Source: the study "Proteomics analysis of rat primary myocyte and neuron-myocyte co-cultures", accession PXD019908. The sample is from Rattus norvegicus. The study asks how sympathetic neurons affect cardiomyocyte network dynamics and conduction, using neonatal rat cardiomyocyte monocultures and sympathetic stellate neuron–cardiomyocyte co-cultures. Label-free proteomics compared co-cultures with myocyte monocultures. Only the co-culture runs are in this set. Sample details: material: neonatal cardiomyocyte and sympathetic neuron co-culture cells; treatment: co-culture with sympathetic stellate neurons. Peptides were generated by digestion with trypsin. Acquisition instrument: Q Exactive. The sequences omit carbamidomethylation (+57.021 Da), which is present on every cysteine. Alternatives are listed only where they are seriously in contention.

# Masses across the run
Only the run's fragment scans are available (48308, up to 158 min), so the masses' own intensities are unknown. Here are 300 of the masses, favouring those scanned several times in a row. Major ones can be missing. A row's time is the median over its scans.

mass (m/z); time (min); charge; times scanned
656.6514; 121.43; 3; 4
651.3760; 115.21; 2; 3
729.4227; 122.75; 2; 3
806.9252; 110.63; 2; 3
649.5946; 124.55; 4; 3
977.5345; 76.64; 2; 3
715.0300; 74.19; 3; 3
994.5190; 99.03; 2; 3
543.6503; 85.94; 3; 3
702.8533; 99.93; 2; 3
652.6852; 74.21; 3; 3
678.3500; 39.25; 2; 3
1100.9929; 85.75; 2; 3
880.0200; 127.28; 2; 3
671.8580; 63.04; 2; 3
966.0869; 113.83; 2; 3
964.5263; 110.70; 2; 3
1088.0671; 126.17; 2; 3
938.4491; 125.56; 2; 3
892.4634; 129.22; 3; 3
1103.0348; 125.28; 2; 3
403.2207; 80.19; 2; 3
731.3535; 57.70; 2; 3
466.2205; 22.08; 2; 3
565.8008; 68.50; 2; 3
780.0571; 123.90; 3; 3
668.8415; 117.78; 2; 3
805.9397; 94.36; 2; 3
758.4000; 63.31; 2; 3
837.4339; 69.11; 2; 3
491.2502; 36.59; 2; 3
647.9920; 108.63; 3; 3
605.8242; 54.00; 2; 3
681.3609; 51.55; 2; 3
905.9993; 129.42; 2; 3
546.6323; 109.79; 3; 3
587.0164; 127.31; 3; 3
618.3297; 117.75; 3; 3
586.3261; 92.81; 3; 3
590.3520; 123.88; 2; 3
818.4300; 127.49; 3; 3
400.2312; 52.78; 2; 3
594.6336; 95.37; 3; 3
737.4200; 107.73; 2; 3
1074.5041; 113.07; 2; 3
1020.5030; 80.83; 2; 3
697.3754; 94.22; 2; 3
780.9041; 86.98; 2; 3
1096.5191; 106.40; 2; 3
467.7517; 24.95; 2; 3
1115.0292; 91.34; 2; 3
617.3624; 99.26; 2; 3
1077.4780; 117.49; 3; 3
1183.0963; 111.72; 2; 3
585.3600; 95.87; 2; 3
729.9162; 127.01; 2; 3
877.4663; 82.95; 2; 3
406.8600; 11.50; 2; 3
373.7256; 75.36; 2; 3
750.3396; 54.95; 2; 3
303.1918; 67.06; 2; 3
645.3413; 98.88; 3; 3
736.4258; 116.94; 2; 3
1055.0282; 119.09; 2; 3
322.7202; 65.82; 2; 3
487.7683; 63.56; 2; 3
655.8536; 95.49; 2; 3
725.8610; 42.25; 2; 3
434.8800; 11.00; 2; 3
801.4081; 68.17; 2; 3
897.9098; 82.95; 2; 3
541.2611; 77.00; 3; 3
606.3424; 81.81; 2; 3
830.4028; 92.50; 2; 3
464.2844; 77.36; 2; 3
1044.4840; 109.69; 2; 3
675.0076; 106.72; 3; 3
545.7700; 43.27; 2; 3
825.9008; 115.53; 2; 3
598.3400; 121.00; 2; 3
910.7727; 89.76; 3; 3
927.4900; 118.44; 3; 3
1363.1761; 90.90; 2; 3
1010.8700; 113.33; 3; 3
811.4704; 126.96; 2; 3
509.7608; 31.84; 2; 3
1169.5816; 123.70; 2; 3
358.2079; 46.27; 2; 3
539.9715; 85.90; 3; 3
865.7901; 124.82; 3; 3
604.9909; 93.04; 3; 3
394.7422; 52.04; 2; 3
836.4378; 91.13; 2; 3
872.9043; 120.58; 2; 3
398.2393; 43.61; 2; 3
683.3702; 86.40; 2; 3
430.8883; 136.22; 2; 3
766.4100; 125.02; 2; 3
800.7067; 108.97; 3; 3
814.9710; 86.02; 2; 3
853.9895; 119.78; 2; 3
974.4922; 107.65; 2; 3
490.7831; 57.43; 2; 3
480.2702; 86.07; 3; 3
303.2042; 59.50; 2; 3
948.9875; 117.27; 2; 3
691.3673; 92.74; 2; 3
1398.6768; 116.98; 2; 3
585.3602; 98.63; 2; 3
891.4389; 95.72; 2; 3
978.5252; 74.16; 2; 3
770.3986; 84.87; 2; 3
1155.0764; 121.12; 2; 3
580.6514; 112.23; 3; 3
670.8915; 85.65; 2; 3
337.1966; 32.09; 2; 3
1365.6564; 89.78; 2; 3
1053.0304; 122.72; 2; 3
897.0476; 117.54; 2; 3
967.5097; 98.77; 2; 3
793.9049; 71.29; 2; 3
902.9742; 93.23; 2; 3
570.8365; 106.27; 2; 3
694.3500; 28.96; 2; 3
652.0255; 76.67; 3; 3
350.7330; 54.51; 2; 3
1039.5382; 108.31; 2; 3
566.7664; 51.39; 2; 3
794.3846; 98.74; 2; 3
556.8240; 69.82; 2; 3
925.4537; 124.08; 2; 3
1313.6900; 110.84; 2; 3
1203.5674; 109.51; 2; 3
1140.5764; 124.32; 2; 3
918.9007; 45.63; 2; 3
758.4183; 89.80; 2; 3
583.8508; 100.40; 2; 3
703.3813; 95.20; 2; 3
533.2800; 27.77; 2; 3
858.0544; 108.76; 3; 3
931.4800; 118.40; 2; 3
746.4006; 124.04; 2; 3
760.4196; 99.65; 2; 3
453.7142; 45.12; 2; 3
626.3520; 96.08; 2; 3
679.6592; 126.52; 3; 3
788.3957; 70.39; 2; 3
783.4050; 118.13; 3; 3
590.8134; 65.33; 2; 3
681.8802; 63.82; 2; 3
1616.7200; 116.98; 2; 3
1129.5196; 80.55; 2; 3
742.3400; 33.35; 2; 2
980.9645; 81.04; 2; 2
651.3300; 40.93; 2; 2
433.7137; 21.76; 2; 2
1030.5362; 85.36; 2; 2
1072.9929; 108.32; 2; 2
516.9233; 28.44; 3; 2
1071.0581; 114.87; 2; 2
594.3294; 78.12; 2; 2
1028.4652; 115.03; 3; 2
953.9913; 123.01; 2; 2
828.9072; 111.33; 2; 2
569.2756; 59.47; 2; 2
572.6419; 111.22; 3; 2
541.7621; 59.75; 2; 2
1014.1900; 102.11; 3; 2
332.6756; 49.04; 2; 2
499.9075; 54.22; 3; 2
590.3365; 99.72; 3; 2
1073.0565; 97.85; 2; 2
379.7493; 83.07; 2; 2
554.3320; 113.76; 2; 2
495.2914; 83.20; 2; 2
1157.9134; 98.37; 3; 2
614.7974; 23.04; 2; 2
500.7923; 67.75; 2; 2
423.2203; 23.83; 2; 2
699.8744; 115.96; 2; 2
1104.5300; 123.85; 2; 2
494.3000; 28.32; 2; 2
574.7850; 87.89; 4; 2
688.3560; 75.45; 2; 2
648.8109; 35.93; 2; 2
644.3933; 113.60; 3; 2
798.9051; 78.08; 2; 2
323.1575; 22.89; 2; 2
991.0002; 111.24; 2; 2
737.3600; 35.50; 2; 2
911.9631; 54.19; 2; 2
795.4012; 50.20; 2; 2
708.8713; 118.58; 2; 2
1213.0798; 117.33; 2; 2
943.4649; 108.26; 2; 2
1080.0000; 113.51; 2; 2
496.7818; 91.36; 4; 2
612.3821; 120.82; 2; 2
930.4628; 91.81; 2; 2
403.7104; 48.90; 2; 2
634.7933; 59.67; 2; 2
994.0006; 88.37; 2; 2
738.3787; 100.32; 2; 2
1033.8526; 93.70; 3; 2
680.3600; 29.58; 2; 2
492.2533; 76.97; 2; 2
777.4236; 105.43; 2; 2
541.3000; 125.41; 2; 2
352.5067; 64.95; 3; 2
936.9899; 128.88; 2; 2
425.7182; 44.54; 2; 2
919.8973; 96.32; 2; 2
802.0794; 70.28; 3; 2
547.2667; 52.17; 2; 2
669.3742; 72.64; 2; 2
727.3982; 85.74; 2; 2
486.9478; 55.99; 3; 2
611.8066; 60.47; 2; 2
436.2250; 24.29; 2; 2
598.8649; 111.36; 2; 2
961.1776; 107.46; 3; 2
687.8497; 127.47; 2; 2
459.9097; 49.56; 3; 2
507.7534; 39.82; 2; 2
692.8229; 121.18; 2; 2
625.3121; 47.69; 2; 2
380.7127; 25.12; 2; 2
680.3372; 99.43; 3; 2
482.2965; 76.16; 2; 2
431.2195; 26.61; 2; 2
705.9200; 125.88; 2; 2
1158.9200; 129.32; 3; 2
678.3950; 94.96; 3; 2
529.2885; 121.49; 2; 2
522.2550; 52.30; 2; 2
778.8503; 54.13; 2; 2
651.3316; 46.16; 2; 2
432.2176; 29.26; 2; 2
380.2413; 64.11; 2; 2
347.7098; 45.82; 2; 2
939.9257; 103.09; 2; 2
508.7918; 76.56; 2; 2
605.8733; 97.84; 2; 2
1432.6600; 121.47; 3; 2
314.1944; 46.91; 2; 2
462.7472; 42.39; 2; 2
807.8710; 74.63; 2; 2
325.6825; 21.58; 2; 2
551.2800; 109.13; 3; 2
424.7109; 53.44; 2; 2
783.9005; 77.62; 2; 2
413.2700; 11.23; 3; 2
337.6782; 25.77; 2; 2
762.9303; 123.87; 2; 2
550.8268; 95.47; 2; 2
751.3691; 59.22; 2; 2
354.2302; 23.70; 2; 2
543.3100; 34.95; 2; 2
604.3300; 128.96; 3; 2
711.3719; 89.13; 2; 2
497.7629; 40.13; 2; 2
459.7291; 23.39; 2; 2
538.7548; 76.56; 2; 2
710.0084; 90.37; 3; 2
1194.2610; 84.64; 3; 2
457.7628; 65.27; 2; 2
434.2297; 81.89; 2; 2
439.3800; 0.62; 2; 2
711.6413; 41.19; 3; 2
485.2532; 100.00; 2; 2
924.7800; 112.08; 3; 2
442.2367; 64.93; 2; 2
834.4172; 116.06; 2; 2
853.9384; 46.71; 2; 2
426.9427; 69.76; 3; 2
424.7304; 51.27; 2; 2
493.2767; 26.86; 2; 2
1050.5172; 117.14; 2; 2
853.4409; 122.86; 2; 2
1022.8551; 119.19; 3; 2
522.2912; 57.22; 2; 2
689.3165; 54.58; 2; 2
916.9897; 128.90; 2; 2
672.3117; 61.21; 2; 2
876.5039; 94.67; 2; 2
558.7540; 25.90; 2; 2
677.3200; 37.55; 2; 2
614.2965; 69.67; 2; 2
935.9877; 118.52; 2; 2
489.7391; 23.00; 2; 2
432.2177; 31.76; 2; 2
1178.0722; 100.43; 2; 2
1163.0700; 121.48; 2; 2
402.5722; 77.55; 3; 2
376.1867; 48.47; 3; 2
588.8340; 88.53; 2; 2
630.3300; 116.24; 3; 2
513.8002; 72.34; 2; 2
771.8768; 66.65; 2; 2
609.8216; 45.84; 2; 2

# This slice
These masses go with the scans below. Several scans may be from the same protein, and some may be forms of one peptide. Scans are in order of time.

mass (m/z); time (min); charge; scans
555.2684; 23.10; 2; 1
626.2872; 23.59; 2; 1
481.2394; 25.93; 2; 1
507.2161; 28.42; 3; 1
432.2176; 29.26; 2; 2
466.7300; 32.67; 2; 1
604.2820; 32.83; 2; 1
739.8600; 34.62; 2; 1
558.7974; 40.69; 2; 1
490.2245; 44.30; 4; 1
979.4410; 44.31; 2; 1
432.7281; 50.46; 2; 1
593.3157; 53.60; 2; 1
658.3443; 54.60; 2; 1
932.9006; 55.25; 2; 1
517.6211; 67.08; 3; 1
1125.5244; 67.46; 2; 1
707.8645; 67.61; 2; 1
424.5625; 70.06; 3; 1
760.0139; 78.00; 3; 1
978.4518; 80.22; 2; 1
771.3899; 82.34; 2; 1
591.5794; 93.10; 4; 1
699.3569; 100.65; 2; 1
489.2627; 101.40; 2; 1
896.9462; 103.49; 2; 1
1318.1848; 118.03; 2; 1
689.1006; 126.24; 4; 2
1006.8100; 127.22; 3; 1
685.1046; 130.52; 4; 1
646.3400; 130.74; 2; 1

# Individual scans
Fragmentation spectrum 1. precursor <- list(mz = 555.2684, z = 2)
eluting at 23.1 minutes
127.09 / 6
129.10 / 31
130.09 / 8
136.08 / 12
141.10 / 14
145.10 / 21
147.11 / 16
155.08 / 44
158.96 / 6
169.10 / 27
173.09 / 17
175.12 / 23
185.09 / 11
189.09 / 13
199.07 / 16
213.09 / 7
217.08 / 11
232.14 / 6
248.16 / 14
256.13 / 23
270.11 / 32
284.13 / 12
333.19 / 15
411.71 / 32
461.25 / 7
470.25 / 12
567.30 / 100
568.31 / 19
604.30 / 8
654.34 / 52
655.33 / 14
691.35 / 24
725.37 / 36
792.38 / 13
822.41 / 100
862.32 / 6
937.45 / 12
Possible identities:
* ATDPASPHTGR, probability 0.99
Source protein: Supervillin (Svil, A0A8I6GFU3)
Fragment matches: y1 175.12, y2 232.14, y3 333.19, y4 470.25, y5 567.30, y6 654.34, y7 725.37, y8 822.41, y8 2+ 411.71, y9 937.45, b2 173.09, b2-H2O 155.08, b3-H2O 270.11, a2 145.10, PA-CO internal 141.10, PA internal 169.10, SP internal 185.09, TD-CO internal 189.09, TD-H2O internal 199.07, DP internal 213.09, TD internal 217.08, PAS internal 256.13, DPA internal 284.13

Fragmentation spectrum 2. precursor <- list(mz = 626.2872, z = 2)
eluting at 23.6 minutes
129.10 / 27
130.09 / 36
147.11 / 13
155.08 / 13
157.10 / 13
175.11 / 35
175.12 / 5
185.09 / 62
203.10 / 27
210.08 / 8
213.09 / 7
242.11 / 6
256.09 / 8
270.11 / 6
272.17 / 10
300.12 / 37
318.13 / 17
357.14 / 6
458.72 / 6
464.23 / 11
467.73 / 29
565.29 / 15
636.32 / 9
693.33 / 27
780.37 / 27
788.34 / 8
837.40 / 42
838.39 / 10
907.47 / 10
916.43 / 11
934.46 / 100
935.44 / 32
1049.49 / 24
Possible identities:
* TTDPGSGATSTEK, probability 0.99
Source protein: Similar to RIKEN cDNA 2010011I20 (Predicted), isoform CRA_a (Fam210b, F7FD17)
Fragment matches: y1 147.11, y4 464.23, y5 565.29, y6 636.32, y7 693.33, y8 780.37, y9 837.40, y10 934.46, y10 2+ 467.73, y11 1049.49, b2 203.10, b3 318.13, b9 788.34, y1-H2O 129.10, y1-NH3 130.09, y10-H2O 916.43, y10-H2O 2+ 458.72, b2-H2O 185.09, b3-H2O 300.12, a2 175.11, PG internal 155.08, DP internal 213.09, PGS internal 242.11, DPG internal 270.11, DPGS internal 357.14

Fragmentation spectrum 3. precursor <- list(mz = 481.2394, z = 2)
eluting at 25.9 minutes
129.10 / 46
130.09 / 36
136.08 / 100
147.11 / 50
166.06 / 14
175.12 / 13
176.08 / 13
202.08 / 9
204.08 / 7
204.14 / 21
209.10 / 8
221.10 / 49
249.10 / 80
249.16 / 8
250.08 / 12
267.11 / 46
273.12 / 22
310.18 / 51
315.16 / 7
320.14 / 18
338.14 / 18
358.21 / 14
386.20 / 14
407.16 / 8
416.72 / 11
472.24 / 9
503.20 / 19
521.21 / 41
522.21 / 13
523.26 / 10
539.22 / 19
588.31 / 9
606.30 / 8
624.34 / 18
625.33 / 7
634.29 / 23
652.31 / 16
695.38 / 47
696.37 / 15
Possible identities:
* EHASNIYK, probability 0.99
Source protein: CD151 antigen (Cd151, Q9QZA6)
Fragment matches: y1 147.11, y2 310.18, y5 624.34, y6 695.38, y7 2+ 416.72, b2 267.11, b3 338.14, b5 539.22, b6 652.31, y1-H2O 129.10, y1-NH3 130.09, b2-H2O 249.10, b3-H2O 320.14, b4-H2O 407.16, b5-H2O 521.21, b6-H2O 634.29, prec-H2O 2+ 472.24, SN internal 202.08, HA internal 209.10, ASN internal 273.12, ASNI internal 386.20, immonium Y 136.08

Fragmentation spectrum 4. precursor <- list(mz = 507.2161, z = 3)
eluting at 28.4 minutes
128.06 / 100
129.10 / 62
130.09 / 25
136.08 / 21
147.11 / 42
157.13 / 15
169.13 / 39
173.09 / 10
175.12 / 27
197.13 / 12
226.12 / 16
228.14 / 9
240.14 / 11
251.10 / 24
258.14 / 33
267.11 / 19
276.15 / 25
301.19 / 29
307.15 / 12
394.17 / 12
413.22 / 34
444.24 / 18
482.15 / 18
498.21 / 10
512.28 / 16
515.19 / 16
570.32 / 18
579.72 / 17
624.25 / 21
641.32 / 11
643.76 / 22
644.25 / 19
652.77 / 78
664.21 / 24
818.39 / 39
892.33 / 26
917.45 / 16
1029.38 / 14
Possible identities: no peptide assigned

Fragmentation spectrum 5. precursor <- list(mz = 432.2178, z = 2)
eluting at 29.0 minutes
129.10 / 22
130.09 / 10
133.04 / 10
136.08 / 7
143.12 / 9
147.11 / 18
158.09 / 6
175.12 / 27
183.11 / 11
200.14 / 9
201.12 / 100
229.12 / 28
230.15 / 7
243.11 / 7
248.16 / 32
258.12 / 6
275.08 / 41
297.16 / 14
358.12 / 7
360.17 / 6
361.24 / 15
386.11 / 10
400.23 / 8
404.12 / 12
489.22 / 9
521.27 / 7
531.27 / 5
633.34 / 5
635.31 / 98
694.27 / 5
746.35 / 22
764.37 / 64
Possible identities:
* VEGGCITK, probability 0.99
Source protein: CD151 antigen (Cd151, Q9QZA6)
Fragment matches: y1 147.11, y2 248.16, y3 361.24, y4 521.27, y6 635.31, y7 764.37, b2 229.12, y1-H2O 129.10, y1-NH3 130.09, y2-H2O 230.15, y7-H2O 746.35, a2 201.12, GGC internal 275.08, EGGC internal 404.12, immonium C(cam) 133.04

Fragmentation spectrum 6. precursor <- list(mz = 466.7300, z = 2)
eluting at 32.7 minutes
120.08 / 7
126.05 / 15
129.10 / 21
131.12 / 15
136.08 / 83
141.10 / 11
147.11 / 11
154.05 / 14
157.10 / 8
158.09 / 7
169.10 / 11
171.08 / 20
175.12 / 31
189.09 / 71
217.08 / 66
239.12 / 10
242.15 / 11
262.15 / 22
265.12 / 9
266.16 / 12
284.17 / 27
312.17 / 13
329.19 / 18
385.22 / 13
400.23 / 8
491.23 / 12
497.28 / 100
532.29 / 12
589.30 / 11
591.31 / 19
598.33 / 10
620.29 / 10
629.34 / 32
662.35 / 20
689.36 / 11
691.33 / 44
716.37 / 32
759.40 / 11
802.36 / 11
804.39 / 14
Possible identities:
* SESPFTHK, probability 0.90
Source protein: Nexilin (Nexn, Q9Z2J4)
Fragment matches: y1 147.11, y2 284.17, y3 385.22, y4 532.29, y5 629.34, y6 716.37, b2 217.08, y1-H2O 129.10, y2-H2O 266.16, a2 189.09, immonium F 120.08

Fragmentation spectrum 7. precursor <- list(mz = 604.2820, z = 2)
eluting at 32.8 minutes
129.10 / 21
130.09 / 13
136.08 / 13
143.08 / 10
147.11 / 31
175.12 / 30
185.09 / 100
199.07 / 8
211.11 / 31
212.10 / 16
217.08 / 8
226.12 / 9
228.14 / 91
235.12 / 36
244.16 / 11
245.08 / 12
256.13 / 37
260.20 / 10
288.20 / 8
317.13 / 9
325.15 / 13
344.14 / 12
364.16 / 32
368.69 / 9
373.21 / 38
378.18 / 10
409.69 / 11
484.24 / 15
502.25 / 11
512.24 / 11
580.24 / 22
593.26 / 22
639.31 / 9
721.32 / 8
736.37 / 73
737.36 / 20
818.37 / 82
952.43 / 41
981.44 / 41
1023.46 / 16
Possible identities:
* [Acetyl]-AAASEPHEPEK, probability 0.99
Source protein: Cytochrome c oxidase assembly protein COX20, mitochondrial (Cox20, A0ABK0KZQ7)
Fragment matches: y1 147.11, y3 373.21, y4 502.25, y5 639.31, y6 736.37, y6 2+ 368.69, y8 952.43, y9 1023.46, y9 2+ 512.24, b2 185.09, b3 256.13, y1-H2O 129.10, y1-NH3 130.09, y4-H2O 484.24, b4-H2O 325.15, a3 228.14, AA internal 143.08, SE-H2O internal 199.07, SE internal 217.08, PH internal 235.12

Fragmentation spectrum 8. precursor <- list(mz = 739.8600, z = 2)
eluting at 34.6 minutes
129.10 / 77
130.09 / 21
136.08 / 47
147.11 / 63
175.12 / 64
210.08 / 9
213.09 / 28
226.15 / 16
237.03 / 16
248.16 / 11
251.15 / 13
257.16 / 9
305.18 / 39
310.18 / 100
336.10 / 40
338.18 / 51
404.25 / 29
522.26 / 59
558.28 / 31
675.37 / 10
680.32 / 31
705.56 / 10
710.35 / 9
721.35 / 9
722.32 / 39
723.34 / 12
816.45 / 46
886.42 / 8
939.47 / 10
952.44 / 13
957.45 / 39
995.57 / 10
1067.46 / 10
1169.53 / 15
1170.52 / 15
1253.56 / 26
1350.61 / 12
Possible identities:
* KPSVDNSASAPDYK, probability 0.99
Source protein: Supervillin (Svil, A0A8I6GFU3)
Fragment matches: y1 147.11, y2 310.18, y4 522.26, y6 680.32, y9 952.44, y10 1067.46, y12 1253.56, y13 1350.61, b2 226.15, b9 886.42, b10 957.45, b12 1169.53, y1-H2O 129.10, y1-NH3 130.09, b7-H2O 710.35, b10-H2O 939.47, PD internal 213.09, immonium Y 136.08

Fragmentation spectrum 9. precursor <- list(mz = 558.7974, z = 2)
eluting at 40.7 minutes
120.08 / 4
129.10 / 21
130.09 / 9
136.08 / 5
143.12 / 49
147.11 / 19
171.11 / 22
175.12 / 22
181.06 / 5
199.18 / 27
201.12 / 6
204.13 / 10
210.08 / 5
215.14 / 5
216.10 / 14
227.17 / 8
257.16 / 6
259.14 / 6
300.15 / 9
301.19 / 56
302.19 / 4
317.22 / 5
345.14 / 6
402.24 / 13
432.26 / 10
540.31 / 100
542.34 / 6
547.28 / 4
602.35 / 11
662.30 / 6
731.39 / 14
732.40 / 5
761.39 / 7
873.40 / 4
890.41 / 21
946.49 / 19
Possible identities:
* AVSQESLTPGK, probability 0.99
Source protein: Nexilin (Nexn, Q9Z2J4)
Fragment matches: y1 147.11, y2 204.13, y3 301.19, y4 402.24, y6 602.35, y7 731.39, y9 946.49, b2 171.11, y1-H2O 129.10, y1-NH3 130.09, a2 143.12, SL internal 201.12, LT internal 215.14, SQ internal 216.10, SQE internal 345.14

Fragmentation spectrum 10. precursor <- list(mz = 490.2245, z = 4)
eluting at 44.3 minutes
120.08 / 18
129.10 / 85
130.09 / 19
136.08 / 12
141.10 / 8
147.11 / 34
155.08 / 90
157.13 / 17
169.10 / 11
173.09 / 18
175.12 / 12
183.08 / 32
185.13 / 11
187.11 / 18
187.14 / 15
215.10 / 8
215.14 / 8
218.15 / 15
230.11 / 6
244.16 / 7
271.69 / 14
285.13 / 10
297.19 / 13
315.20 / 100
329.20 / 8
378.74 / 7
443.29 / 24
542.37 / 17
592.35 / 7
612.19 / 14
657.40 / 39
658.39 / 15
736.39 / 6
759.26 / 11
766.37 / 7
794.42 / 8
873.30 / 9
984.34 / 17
Possible identities:
* EAENFHEDDDVDVKPAK, probability 0.90
Source protein: Nexilin (Nexn, Q9Z2J4)
Fragment matches: y1 147.11, y2 218.15, y3 315.20, y4 443.29, y5 542.37, y5 2+ 271.69, y6 657.40, y6 2+ 329.20, y7 2+ 378.74, y1-H2O 129.10, y1-NH3 130.09, y3-H2O 297.19, b2-H2O 183.08, a2 173.09, PA-CO internal 141.10, PA internal 169.10, DV-CO internal 187.11, DV internal 215.10, FH internal 285.13, immonium F 120.08

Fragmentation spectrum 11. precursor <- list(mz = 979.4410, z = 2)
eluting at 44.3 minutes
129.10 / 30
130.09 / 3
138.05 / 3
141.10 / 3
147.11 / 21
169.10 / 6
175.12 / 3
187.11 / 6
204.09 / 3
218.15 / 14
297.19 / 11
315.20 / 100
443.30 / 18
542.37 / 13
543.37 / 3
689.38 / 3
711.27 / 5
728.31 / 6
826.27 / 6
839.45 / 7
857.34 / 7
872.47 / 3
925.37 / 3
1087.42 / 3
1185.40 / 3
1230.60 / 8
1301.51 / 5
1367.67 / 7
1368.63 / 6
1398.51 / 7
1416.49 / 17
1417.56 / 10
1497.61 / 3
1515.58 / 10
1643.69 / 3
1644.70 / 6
Same neutral mass as scan 10, in a different charge state and at about the same time. Recurring here: that scan's y1, y2, y3, y4 and y5.
Possible identities:
* EAENFHEDDDVDVKPAK, probability 0.99
Source protein: Nexilin (Nexn, Q9Z2J4)
Fragment matches: y1 147.11, y2 218.15, y3 315.20, y4 443.30, y5 542.37, y11 1230.60, b6 728.31, b7 857.34, b11 1301.51, b13 1515.58, b14 1643.69, y1-H2O 129.10, y1-NH3 130.09, b6-NH3 711.27, b10-NH3 1185.40, b12-H2O 1398.51, PA-CO internal 141.10, PA internal 169.10, b14 isotope 1644.70

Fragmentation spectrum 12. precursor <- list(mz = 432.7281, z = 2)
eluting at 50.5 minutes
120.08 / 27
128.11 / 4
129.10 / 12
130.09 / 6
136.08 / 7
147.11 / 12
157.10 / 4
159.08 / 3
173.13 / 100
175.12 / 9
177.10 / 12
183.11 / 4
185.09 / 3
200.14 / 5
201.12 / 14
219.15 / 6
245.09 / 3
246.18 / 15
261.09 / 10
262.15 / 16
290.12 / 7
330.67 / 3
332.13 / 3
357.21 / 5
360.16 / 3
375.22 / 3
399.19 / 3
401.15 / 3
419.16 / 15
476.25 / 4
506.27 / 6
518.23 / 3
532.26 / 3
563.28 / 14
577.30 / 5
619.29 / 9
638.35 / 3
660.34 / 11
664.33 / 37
Possible identities:
* SLSAMEVK, probability 0.99
Source protein: Alanine--tRNA ligase, cytoplasmic (Aars1, P50475)
Fragment matches: y1 147.11, y2 246.18, y3 375.22, y4 506.27, y5 577.30, y6 664.33, b2 201.12, b6 619.29, y1-H2O 129.10, y1-NH3 130.09, y3-H2O 357.21, b2-H2O 183.11, a2 173.13, SA internal 159.08, ME internal 261.09, SAM internal 290.12, AME internal 332.13, MEV internal 360.16, SAME internal 419.16

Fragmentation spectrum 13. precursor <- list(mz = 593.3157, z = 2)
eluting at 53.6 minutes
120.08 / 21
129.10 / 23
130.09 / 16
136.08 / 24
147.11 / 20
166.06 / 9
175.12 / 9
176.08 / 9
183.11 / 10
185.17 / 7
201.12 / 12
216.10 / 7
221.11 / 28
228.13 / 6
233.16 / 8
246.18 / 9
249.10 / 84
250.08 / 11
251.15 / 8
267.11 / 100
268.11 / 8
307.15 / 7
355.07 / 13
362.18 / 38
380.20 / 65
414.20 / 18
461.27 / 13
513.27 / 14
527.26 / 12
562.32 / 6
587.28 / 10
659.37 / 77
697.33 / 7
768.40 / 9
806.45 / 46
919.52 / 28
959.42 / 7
Possible identities:
* EHLFPTSQVK, probability 0.99
Source protein: Short-chain specific acyl-CoA dehydrogenase, mitochondrial (Acads, P15651)
Fragment matches: y1 147.11, y2 246.18, y4 461.27, y5 562.32, y6 659.37, y7 806.45, y8 919.52, b2 267.11, b3 380.20, b4 527.26, y1-H2O 129.10, y1-NH3 130.09, b2-H2O 249.10, b3-H2O 362.18, SQ internal 216.10, QV internal 228.13, HL internal 251.15, PTSQ internal 414.20, PTSQV internal 513.27, immonium F 120.08

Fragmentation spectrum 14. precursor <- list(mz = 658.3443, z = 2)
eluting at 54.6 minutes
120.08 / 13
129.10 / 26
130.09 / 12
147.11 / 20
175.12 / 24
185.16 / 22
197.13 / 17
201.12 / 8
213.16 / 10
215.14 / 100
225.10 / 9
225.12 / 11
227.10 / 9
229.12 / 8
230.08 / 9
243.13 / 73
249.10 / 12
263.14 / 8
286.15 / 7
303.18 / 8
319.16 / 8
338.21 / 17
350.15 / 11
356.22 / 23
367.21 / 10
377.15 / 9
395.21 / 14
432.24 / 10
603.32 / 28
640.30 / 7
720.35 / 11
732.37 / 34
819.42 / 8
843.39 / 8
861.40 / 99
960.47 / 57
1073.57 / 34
Possible identities:
* EILVEESNVQR, probability 0.99
Source protein: Serine/threonine-protein phosphatase 4 catalytic subunit (Ppp4c, Q5BJ92)
Fragment matches: y1 175.12, y2 303.18, y5 603.32, y6 732.37, y7 861.40, y8 960.47, b2 243.13, b3 356.22, y2-NH3 286.15, y7-H2O 843.39, b2-H2O 225.12, b3-H2O 338.21, a2 215.14, LV-CO internal 185.16, VE-CO internal 201.12, LV internal 213.16, VE internal 229.12

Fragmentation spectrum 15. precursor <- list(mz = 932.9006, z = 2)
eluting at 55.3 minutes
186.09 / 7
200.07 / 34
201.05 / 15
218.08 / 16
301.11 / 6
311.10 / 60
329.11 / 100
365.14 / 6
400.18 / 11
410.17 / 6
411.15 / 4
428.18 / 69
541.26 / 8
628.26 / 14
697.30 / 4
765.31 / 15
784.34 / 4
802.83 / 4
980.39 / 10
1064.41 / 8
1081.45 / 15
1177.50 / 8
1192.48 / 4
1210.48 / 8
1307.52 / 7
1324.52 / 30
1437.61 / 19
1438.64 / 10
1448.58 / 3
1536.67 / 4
Possible identities: unknown

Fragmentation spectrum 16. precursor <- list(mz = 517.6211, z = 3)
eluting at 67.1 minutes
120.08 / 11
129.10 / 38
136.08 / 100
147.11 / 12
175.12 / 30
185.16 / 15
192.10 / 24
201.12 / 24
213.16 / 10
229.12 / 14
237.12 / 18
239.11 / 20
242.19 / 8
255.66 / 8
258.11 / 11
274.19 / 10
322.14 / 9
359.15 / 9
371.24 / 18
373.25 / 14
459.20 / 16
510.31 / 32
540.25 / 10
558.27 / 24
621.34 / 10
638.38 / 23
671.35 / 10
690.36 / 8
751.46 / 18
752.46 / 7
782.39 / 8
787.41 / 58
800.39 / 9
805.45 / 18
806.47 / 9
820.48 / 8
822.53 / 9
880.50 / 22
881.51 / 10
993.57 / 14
Possible identities:
* HTGYVIELQHVVR, probability 0.99
Source protein: Glutamine--tRNA ligase (Qars1, Q66H61)
Fragment matches: y1 175.12, y2 274.19, y3 373.25, y4 510.31, y4 2+ 255.66, y5 638.38, y6 751.46, y7 880.50, y8 993.57, b2 239.11, b4 459.20, b5 558.27, b6 671.35, b7 800.39, y5-NH3 621.34, b5-H2O 540.25, b7-H2O 782.39, VI-CO internal 185.16, VI internal 213.16, TGY internal 322.14, immonium Y 136.08

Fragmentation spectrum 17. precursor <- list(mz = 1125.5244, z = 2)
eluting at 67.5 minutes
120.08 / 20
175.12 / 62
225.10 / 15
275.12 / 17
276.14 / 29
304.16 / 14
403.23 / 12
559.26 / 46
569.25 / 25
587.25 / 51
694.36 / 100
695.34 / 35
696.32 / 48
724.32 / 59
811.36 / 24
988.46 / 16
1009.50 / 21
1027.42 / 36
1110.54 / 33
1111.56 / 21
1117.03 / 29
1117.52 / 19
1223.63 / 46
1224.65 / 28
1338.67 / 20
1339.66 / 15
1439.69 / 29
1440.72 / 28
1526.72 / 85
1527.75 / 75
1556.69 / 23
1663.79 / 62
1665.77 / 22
Possible identities:
* FQSSHHSTDITSLDQYVER, probability 0.99
Source protein: Endoplasmin (Hsp90b1, Q66HD0)
Fragment matches: y1 175.12, y2 304.16, y3 403.23, y5 694.36, y8 1009.50, y9 1110.54, y10 1223.63, y11 1338.67, y12 1439.69, y13 1526.72, y14 1663.79, b2 276.14, b5 587.25, b6 724.32, b7 811.36, b9 1027.42, b14 1556.69, b5-H2O 569.25, a6 696.32, prec-NH3 2+ 1117.03, SH internal 225.10, HH internal 275.12, immonium F 120.08

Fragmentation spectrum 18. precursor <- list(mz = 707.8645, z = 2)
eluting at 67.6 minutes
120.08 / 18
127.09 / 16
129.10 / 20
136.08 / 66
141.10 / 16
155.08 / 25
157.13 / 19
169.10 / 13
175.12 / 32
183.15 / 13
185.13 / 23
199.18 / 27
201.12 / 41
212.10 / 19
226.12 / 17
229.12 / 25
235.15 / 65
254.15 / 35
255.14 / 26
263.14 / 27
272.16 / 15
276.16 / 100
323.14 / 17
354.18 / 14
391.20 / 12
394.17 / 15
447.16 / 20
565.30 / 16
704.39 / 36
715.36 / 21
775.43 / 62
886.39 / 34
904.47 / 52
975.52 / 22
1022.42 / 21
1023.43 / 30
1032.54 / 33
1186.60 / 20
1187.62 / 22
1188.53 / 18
Possible identities:
* VEGPGAEASILDTR, probability 0.99
Source protein: Supervillin (Svil, A0A8I6GFU3)
Fragment matches: y1 175.12, y2 276.16, y3 391.20, y6 704.39, y7 775.43, y8 904.47, y9 975.52, y10 1032.54, y11 2+ 565.30, y12 1186.60, b2 229.12, a2 201.12, GP-CO internal 127.09, GP internal 155.08, GPG internal 212.10, PGA internal 226.12, ASI-H2O internal 254.15, ASI internal 272.16

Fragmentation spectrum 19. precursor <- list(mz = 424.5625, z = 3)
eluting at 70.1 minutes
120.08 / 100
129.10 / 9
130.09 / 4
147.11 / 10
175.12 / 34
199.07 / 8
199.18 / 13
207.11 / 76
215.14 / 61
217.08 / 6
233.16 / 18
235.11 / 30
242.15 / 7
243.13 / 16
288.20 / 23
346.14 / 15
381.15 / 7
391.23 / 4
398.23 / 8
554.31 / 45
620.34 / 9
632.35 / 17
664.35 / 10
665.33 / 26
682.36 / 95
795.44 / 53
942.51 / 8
Possible identities:
* LESFIQEHLR, probability 0.99
Source protein: CD151 antigen (Cd151, Q9QZA6)
Fragment matches: y1 175.12, y2 288.20, y4 554.31, y5 682.36, y6 795.44, y6 2+ 398.23, y7 942.51, b2 243.13, y5-H2O 664.35, y5-NH3 665.33, a2 215.14, ES-H2O internal 199.07, SF-CO internal 207.11, ES internal 217.08, SF internal 235.11, IQ internal 242.15, immonium F 120.08

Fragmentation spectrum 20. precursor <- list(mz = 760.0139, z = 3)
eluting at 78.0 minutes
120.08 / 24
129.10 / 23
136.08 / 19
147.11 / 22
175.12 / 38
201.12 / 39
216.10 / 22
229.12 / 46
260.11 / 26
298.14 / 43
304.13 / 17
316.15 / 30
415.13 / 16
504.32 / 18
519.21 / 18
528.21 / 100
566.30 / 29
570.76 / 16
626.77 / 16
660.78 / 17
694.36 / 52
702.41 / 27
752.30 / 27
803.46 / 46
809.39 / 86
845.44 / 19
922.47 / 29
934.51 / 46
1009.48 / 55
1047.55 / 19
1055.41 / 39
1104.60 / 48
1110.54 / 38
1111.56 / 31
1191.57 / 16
Against scan 17, this peptide measures about 27.99 Da heavier. Recurring here: scan 17's y1, y5, y8 and y9. Shifted by that mass: scan 17's b2 to 304.13, b6 to 752.30, b9 to 1055.41.
Possible identities:
* [Formyl]-FQSSHHSTDITSLDQYVER, probability 0.85
Source protein: Endoplasmin (Hsp90b1, Q66HD0)
Fragment matches: y1 175.12, y4 566.30, y5 694.36, y6 809.39, y7 922.47, y8 1009.48, y9 1110.54, b2 304.13, b6 752.30, b9 1055.41, b9 2+ 528.21, b9-H2O 2+ 519.21, b11-NH3 2+ 626.77, SL internal 201.12, QS internal 216.10, DI internal 229.12, immonium F 120.08, immonium Y 136.08

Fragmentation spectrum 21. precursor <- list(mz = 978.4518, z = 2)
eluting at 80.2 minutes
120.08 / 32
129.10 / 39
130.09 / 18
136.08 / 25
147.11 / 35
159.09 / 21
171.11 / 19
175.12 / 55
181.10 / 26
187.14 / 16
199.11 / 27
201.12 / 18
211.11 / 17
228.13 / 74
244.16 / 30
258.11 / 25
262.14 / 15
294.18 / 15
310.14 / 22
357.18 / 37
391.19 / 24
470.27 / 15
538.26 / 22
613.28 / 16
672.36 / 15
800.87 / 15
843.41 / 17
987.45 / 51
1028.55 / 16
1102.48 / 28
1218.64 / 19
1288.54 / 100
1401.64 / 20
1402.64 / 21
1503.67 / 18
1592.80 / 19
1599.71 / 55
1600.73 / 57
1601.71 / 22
Possible identities:
* VQEPTLGEDGSSAFFSER, probability 0.99
Source protein: Supervillin (Svil, A0A8I6GFU3)
Fragment matches: y1 175.12, y3 391.19, y4 538.26, y7 843.41, y9 987.45, y10 1102.48, y12 1288.54, y13 1401.64, y15 1599.71, b2 228.13, b3 357.18, b2-NH3 211.11, LG internal 171.11, PT-H2O internal 181.10, PT internal 199.11, QE internal 258.11, PTLGED internal 613.28, immonium F 120.08, y13 isotope 1402.64

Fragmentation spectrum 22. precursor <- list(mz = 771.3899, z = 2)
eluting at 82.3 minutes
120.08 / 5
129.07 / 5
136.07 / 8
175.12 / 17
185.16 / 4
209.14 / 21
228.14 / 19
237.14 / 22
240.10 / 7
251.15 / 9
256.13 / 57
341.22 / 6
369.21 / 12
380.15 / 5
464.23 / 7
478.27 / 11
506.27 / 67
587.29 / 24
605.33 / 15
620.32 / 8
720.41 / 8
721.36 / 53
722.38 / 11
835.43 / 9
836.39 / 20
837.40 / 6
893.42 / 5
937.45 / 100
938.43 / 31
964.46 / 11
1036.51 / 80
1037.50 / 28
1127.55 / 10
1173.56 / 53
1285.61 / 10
Possible identities:
* [Formyl]-NLLHVTDTGVGMTR, probability 0.85
Source protein: Endoplasmin (Hsp90b1, Q66HD0)
Fragment matches: y1 175.12, y4 464.23, y6 620.32, y7 721.36, y8 836.39, y9 937.45, y10 1036.51, y11 1173.56, y11 2+ 587.29, b2 256.13, b3 369.21, b4 506.27, b5 605.33, a2 228.14, a3 341.22, a4 478.27, HV-CO internal 209.14, HV internal 237.14, LH internal 251.15

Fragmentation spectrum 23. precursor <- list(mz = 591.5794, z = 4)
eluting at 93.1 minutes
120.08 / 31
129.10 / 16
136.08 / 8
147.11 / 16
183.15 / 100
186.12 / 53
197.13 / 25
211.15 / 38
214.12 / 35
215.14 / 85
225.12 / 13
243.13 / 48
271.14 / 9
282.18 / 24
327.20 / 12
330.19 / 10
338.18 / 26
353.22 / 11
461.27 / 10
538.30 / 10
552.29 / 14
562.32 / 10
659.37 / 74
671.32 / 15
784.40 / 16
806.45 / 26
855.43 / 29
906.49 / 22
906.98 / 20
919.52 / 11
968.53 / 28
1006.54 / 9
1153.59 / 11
Compared with scan 13, the neutral mass is about 1177.67 Da heavier. Recurring here: that scan's y1, y4, y5, y6, y7 and y8.
Possible identities:
* ELVPIAAQLDKEHLFPTSQVK, probability 0.90
Source protein: Short-chain specific acyl-CoA dehydrogenase, mitochondrial (Acads, P15651)
Fragment matches: y1 147.11, y4 461.27, y5 562.32, y6 659.37, y6 2+ 330.19, y7 806.45, y8 919.52, y16 2+ 906.49, b2 243.13, y1-H2O 129.10, b2-H2O 225.12, a2 215.14, PI-CO internal 183.15, VP internal 197.13, PI internal 211.15, AAQ internal 271.14, PIA internal 282.18, PIAA internal 353.22, immonium F 120.08

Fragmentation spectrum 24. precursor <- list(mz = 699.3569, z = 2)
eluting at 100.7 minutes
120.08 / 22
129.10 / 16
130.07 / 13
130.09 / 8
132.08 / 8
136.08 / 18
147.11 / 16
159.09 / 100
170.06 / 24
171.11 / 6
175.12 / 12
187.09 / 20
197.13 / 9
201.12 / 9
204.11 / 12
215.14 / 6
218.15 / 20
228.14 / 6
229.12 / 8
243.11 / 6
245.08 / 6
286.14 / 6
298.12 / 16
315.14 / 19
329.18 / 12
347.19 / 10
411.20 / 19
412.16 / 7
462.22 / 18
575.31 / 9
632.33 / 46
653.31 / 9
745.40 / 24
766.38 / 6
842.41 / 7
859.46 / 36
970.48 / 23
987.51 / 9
Possible identities:
* [Gln->pyro-Glu]-QIWQNLGLDEAK, probability 0.99
Source protein: Alanine--tRNA ligase, cytoplasmic (Aars1, P50475)
Fragment matches: y1 147.11, y2 218.15, y3 347.19, y4 462.22, y5 575.31, y6 632.33, y7 745.40, y8 859.46, y9 987.51, b3 411.20, b5 653.31, b6 766.38, y1-H2O 129.10, y1-NH3 130.09, y2-NH3 201.12, y3-H2O 329.18, y8-NH3 842.41, y9-NH3 970.48, a2 197.13, LG internal 171.11, NL internal 228.14, LD internal 229.12, QN internal 243.11, DE internal 245.08, GLD internal 286.14, immonium W 159.09

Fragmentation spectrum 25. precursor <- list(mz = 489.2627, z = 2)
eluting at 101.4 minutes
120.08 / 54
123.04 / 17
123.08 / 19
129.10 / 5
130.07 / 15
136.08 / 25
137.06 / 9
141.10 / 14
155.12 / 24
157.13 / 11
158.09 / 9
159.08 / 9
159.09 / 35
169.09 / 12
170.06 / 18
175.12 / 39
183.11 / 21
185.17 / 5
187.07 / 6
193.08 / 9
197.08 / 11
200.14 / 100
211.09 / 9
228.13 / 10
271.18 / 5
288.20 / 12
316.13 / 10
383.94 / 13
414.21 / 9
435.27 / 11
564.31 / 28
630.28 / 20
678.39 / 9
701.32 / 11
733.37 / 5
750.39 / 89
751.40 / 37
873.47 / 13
Possible identities:
* NIWEFLR, probability 0.99
Source protein: FAD synthase (rCG_62600, A6J6F7)
Fragment matches: y1 175.12, y2 288.20, y3 435.27, y4 564.31, y5 750.39, b2 228.13, b3 414.21, y1-NH3 158.09, y2-NH3 271.18, y5-NH3 733.37, a2 200.14, immonium F 120.08, immonium W 159.09

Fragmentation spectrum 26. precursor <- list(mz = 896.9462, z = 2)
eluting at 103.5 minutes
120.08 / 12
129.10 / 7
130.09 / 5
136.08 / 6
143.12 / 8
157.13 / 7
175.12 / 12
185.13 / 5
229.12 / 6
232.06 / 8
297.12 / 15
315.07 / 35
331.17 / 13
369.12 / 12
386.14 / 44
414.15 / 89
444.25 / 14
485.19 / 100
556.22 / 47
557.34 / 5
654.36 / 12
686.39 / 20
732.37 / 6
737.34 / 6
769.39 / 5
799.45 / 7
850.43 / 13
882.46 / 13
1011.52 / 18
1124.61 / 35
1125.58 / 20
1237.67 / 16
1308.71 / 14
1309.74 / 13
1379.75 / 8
Possible identities:
* CGN[Ammonia-loss]VAAILELDEHLQK, probability 0.75
Source protein: Serine/threonine-protein phosphatase 4 catalytic subunit (Ppp4c, Q5BJ92), if the peptide is right
Fragment matches: y5 654.36, y6 769.39, y7 882.46, y8 1011.52, y9 1124.61, y10 1237.67, y11 1308.71, y12 1379.75, b3 315.07, b4 414.15, b5 485.19, b6 556.22, y1-H2O 129.10, y1-NH3 130.09, AI-CO internal 157.13, AI internal 185.13, LD internal 229.12

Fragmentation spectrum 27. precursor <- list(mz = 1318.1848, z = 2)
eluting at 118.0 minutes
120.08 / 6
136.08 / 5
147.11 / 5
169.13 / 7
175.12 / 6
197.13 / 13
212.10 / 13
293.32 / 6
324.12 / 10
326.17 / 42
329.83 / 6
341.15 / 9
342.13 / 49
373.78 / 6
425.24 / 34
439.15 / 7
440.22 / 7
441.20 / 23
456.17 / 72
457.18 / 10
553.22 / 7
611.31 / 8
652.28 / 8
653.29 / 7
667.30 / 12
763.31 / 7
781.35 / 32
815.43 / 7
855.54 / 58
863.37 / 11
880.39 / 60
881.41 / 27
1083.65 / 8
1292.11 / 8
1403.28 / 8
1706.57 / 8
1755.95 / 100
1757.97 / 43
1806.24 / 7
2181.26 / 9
Possible identities:
* NPEDPVEVPGGFLSDLNPASLQVIK, probability 0.90
Source protein: Glutamine--tRNA ligase (Qars1, Q66H61)
Fragment matches: y1 147.11, y8 855.54, y17 1755.95, b2 212.10, b3 341.15, b4 456.17, b5 553.22, b6 652.28, b7 781.35, b8 880.39, b3-NH3 324.12, b4-NH3 439.15, b7-H2O 763.31, b8-NH3 863.37, PV-CO internal 169.13, PV internal 197.13, PVE internal 326.17, PVEV internal 425.24, EDPV internal 441.20, immonium F 120.08

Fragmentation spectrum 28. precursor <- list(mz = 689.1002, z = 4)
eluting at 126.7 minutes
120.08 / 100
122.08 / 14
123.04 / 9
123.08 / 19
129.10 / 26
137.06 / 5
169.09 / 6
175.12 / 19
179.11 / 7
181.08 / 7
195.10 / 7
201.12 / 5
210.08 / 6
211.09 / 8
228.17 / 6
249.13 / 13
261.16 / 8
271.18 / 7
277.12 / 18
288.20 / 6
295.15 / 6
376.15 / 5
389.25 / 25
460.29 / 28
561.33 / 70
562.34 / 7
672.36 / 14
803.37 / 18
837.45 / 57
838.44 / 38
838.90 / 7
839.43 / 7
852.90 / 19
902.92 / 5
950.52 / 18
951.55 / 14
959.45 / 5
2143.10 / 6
Possible identities:
* VKEDEDDKTVM[Oxidation]DLAVVLFETATLR, probability 0.90
Source protein: Endoplasmin (Hsp90b1, Q66HD0)
Fragment matches: y1 175.12, y2 288.20, y3 389.25, y4 460.29, y5 561.33, y7 837.45, y8 950.52, b2 228.17, b8 959.45, b14 2+ 803.37, b15 2+ 852.90, y2-NH3 271.18, y6-H2O 672.36, TV internal 201.12, LF internal 261.16, immonium F 120.08

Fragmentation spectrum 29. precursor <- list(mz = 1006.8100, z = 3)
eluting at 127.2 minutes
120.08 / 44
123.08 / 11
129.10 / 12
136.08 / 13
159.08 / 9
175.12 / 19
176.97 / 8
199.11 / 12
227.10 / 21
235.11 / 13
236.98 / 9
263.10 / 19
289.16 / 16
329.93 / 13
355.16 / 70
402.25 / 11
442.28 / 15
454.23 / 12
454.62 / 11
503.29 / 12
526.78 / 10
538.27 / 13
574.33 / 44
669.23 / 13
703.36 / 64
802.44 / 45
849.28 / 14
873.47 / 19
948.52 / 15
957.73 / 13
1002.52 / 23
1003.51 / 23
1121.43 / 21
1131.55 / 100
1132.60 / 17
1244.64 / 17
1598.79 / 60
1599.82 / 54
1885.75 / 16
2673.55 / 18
Possible identities:
* DFEQECGVGVVVTPEQIEEAVEATINR, probability 0.90
Source protein: Glutamine--tRNA ligase (Qars1, Q66H61)
Fragment matches: y1 175.12, y2 289.16, y3 402.25, y4 503.29, y5 574.33, y6 703.36, y7 802.44, y8 873.47, y9 1002.52, y10 1131.55, y11 1244.64, y14 1598.79, b2 263.10, b7-NH3 849.28, a2 235.11, TP internal 199.11, PE internal 227.10, PEQ internal 355.16, immonium F 120.08, y9 isotope 1003.51

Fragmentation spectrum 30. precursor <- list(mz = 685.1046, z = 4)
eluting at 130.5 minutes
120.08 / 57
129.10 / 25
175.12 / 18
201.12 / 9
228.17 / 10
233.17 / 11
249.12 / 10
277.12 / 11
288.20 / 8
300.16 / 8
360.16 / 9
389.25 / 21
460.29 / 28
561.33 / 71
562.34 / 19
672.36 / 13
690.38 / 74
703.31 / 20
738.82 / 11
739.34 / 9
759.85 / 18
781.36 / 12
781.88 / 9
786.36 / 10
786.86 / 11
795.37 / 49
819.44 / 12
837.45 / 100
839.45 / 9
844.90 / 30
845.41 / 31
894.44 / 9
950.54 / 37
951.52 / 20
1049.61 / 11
Compared with scan 28, this peptide measures about 15.98 Da lighter. The peaks in common include scan 28's b2, y1, y2, y3, y4, y5 and y7. Moved by the same mass, divided by the ion's charge: scan 28's b14 2+ to 795.37, b15 2+ to 844.90.
Possible identities:
* VKEDEDDKTVMDLAVVLFETATLR, probability 0.99
Source protein: Endoplasmin (Hsp90b1, Q66HD0)
Fragment matches: y1 175.12, y2 288.20, y3 389.25, y4 460.29, y5 561.33, y6 690.38, y7 837.45, y8 950.54, y9 1049.61, y15 2+ 839.45, b2 228.17, b12 2+ 703.31, b13 2+ 759.85, b14 2+ 795.37, b15 2+ 844.90, b16 2+ 894.44, y6-H2O 672.36, y7-H2O 819.44, b14-H2O 2+ 786.36, b14-NH3 2+ 786.86, TV internal 201.12, FE-CO internal 249.12, FE internal 277.12, DLA internal 300.16, MDL internal 360.16, immonium F 120.08

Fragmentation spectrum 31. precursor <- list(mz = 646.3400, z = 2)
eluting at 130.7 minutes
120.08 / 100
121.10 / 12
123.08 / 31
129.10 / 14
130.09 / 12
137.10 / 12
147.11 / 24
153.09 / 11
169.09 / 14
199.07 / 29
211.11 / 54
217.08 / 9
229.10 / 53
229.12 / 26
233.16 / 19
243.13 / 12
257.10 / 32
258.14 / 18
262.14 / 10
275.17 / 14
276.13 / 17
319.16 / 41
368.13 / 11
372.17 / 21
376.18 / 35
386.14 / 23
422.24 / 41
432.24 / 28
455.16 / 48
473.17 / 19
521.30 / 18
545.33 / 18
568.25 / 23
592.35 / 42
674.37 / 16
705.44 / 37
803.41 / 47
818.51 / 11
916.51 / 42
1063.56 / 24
Possible identities:
* [Acetyl]-SVFLEELLGDK, probability 0.99
Source protein: Nucleoredoxin (Nxn, A0A8I6A4C2)
Fragment matches: y1 147.11, y2 262.14, y3 319.16, y4 432.24, y5 545.33, y6 674.37, y7 803.41, y8 916.51, y9 1063.56, b2 229.12, b3 376.18, y1-H2O 129.10, y1-NH3 130.09, b2-H2O 211.11, LE internal 243.13, LEE internal 372.17, immonium F 120.08

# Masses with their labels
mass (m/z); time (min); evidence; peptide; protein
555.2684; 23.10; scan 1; ATDPASPHTGR; Svil
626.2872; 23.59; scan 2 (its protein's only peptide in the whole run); TTDPGSGATSTEK; Fam210b (rests on one peptide)
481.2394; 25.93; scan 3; EHASNIYK; Cd151
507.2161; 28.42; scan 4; not assigned; -
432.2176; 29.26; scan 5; VEGGCITK; Cd151
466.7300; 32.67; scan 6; SESPFTHK; Nexn
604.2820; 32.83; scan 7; [Acetyl]-AAASEPHEPEK; Cox20
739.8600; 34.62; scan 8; KPSVDNSASAPDYK; Svil
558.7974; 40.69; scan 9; AVSQESLTPGK; Nexn
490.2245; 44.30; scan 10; EAENFHEDDDVDVKPAK; Nexn
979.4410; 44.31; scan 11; EAENFHEDDDVDVKPAK; Nexn
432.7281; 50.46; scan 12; SLSAMEVK; Aars1
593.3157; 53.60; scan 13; EHLFPTSQVK; Acads
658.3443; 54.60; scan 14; EILVEESNVQR; Ppp4c
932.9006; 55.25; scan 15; not assigned; -
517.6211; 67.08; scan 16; HTGYVIELQHVVR; Qars1
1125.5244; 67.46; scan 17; FQSSHHSTDITSLDQYVER; Hsp90b1
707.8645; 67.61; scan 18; VEGPGAEASILDTR; Svil
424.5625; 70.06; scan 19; LESFIQEHLR; Cd151
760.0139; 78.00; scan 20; [Formyl]-FQSSHHSTDITSLDQYVER; Hsp90b1
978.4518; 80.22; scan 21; VQEPTLGEDGSSAFFSER; Svil
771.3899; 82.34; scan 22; [Formyl]-NLLHVTDTGVGMTR; Hsp90b1
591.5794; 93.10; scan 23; ELVPIAAQLDKEHLFPTSQVK; Acads
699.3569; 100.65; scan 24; [Gln->pyro-Glu]-QIWQNLGLDEAK; Aars1
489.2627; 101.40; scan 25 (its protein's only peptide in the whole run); NIWEFLR; FAD synthase (A6J6F7) (rests on one peptide)
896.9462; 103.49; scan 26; CGN[Ammonia-loss]VAAILELDEHLQK (uncertain); Ppp4c, if the peptide is right
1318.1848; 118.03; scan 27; NPEDPVEVPGGFLSDLNPASLQVIK; Qars1
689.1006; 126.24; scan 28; VKEDEDDKTVM[Oxidation]DLAVVLFETATLR; Hsp90b1
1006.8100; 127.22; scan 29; DFEQECGVGVVVTPEQIEEAVEATINR; Qars1
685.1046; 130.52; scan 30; VKEDEDDKTVMDLAVVLFETATLR; Hsp90b1
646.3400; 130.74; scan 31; [Acetyl]-SVFLEELLGDK; Nxn

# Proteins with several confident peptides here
- Scans 1, 8, 18 and 21: 4 peptides of Supervillin (Svil, A0A8I6GFU3). These scans cover residues 132-142, 286-303, 620-633 and 936-949 of its 2252 residues.
- Scans 3, 5 and 19: 3 peptides of CD151 antigen (Cd151, Q9QZA6). These scans cover residues 196-221 of its 253 residues.
- Scans 6, 9, 10 and 11: 3 peptides of Nexilin (Nexn, Q9Z2J4). These scans cover residues 343-353, 465-481 and 483-490 of its 656 residues.
- Scans 12 and 24: 2 peptides of Alanine--tRNA ligase, cytoplasmic (Aars1, P50475). These scans cover residues 154-165 and 773-780 of its 968 residues.
- Scans 13 and 23: 2 peptides of Short-chain specific acyl-CoA dehydrogenase, mitochondrial (Acads, P15651). These scans cover residues 52-72 of its 412 residues.
- Scans 16, 27 and 29: 3 peptides of Glutamine--tRNA ligase (Qars1, Q66H61). These scans cover residues 106-132, 640-652 and 700-724 of its 775 residues.
- Scans 17, 20, 22, 28 and 30: 3 peptides of Endoplasmin (Hsp90b1, Q66HD0). These scans cover residues 143-156, 512-530 and 701-724 of its 804 residues.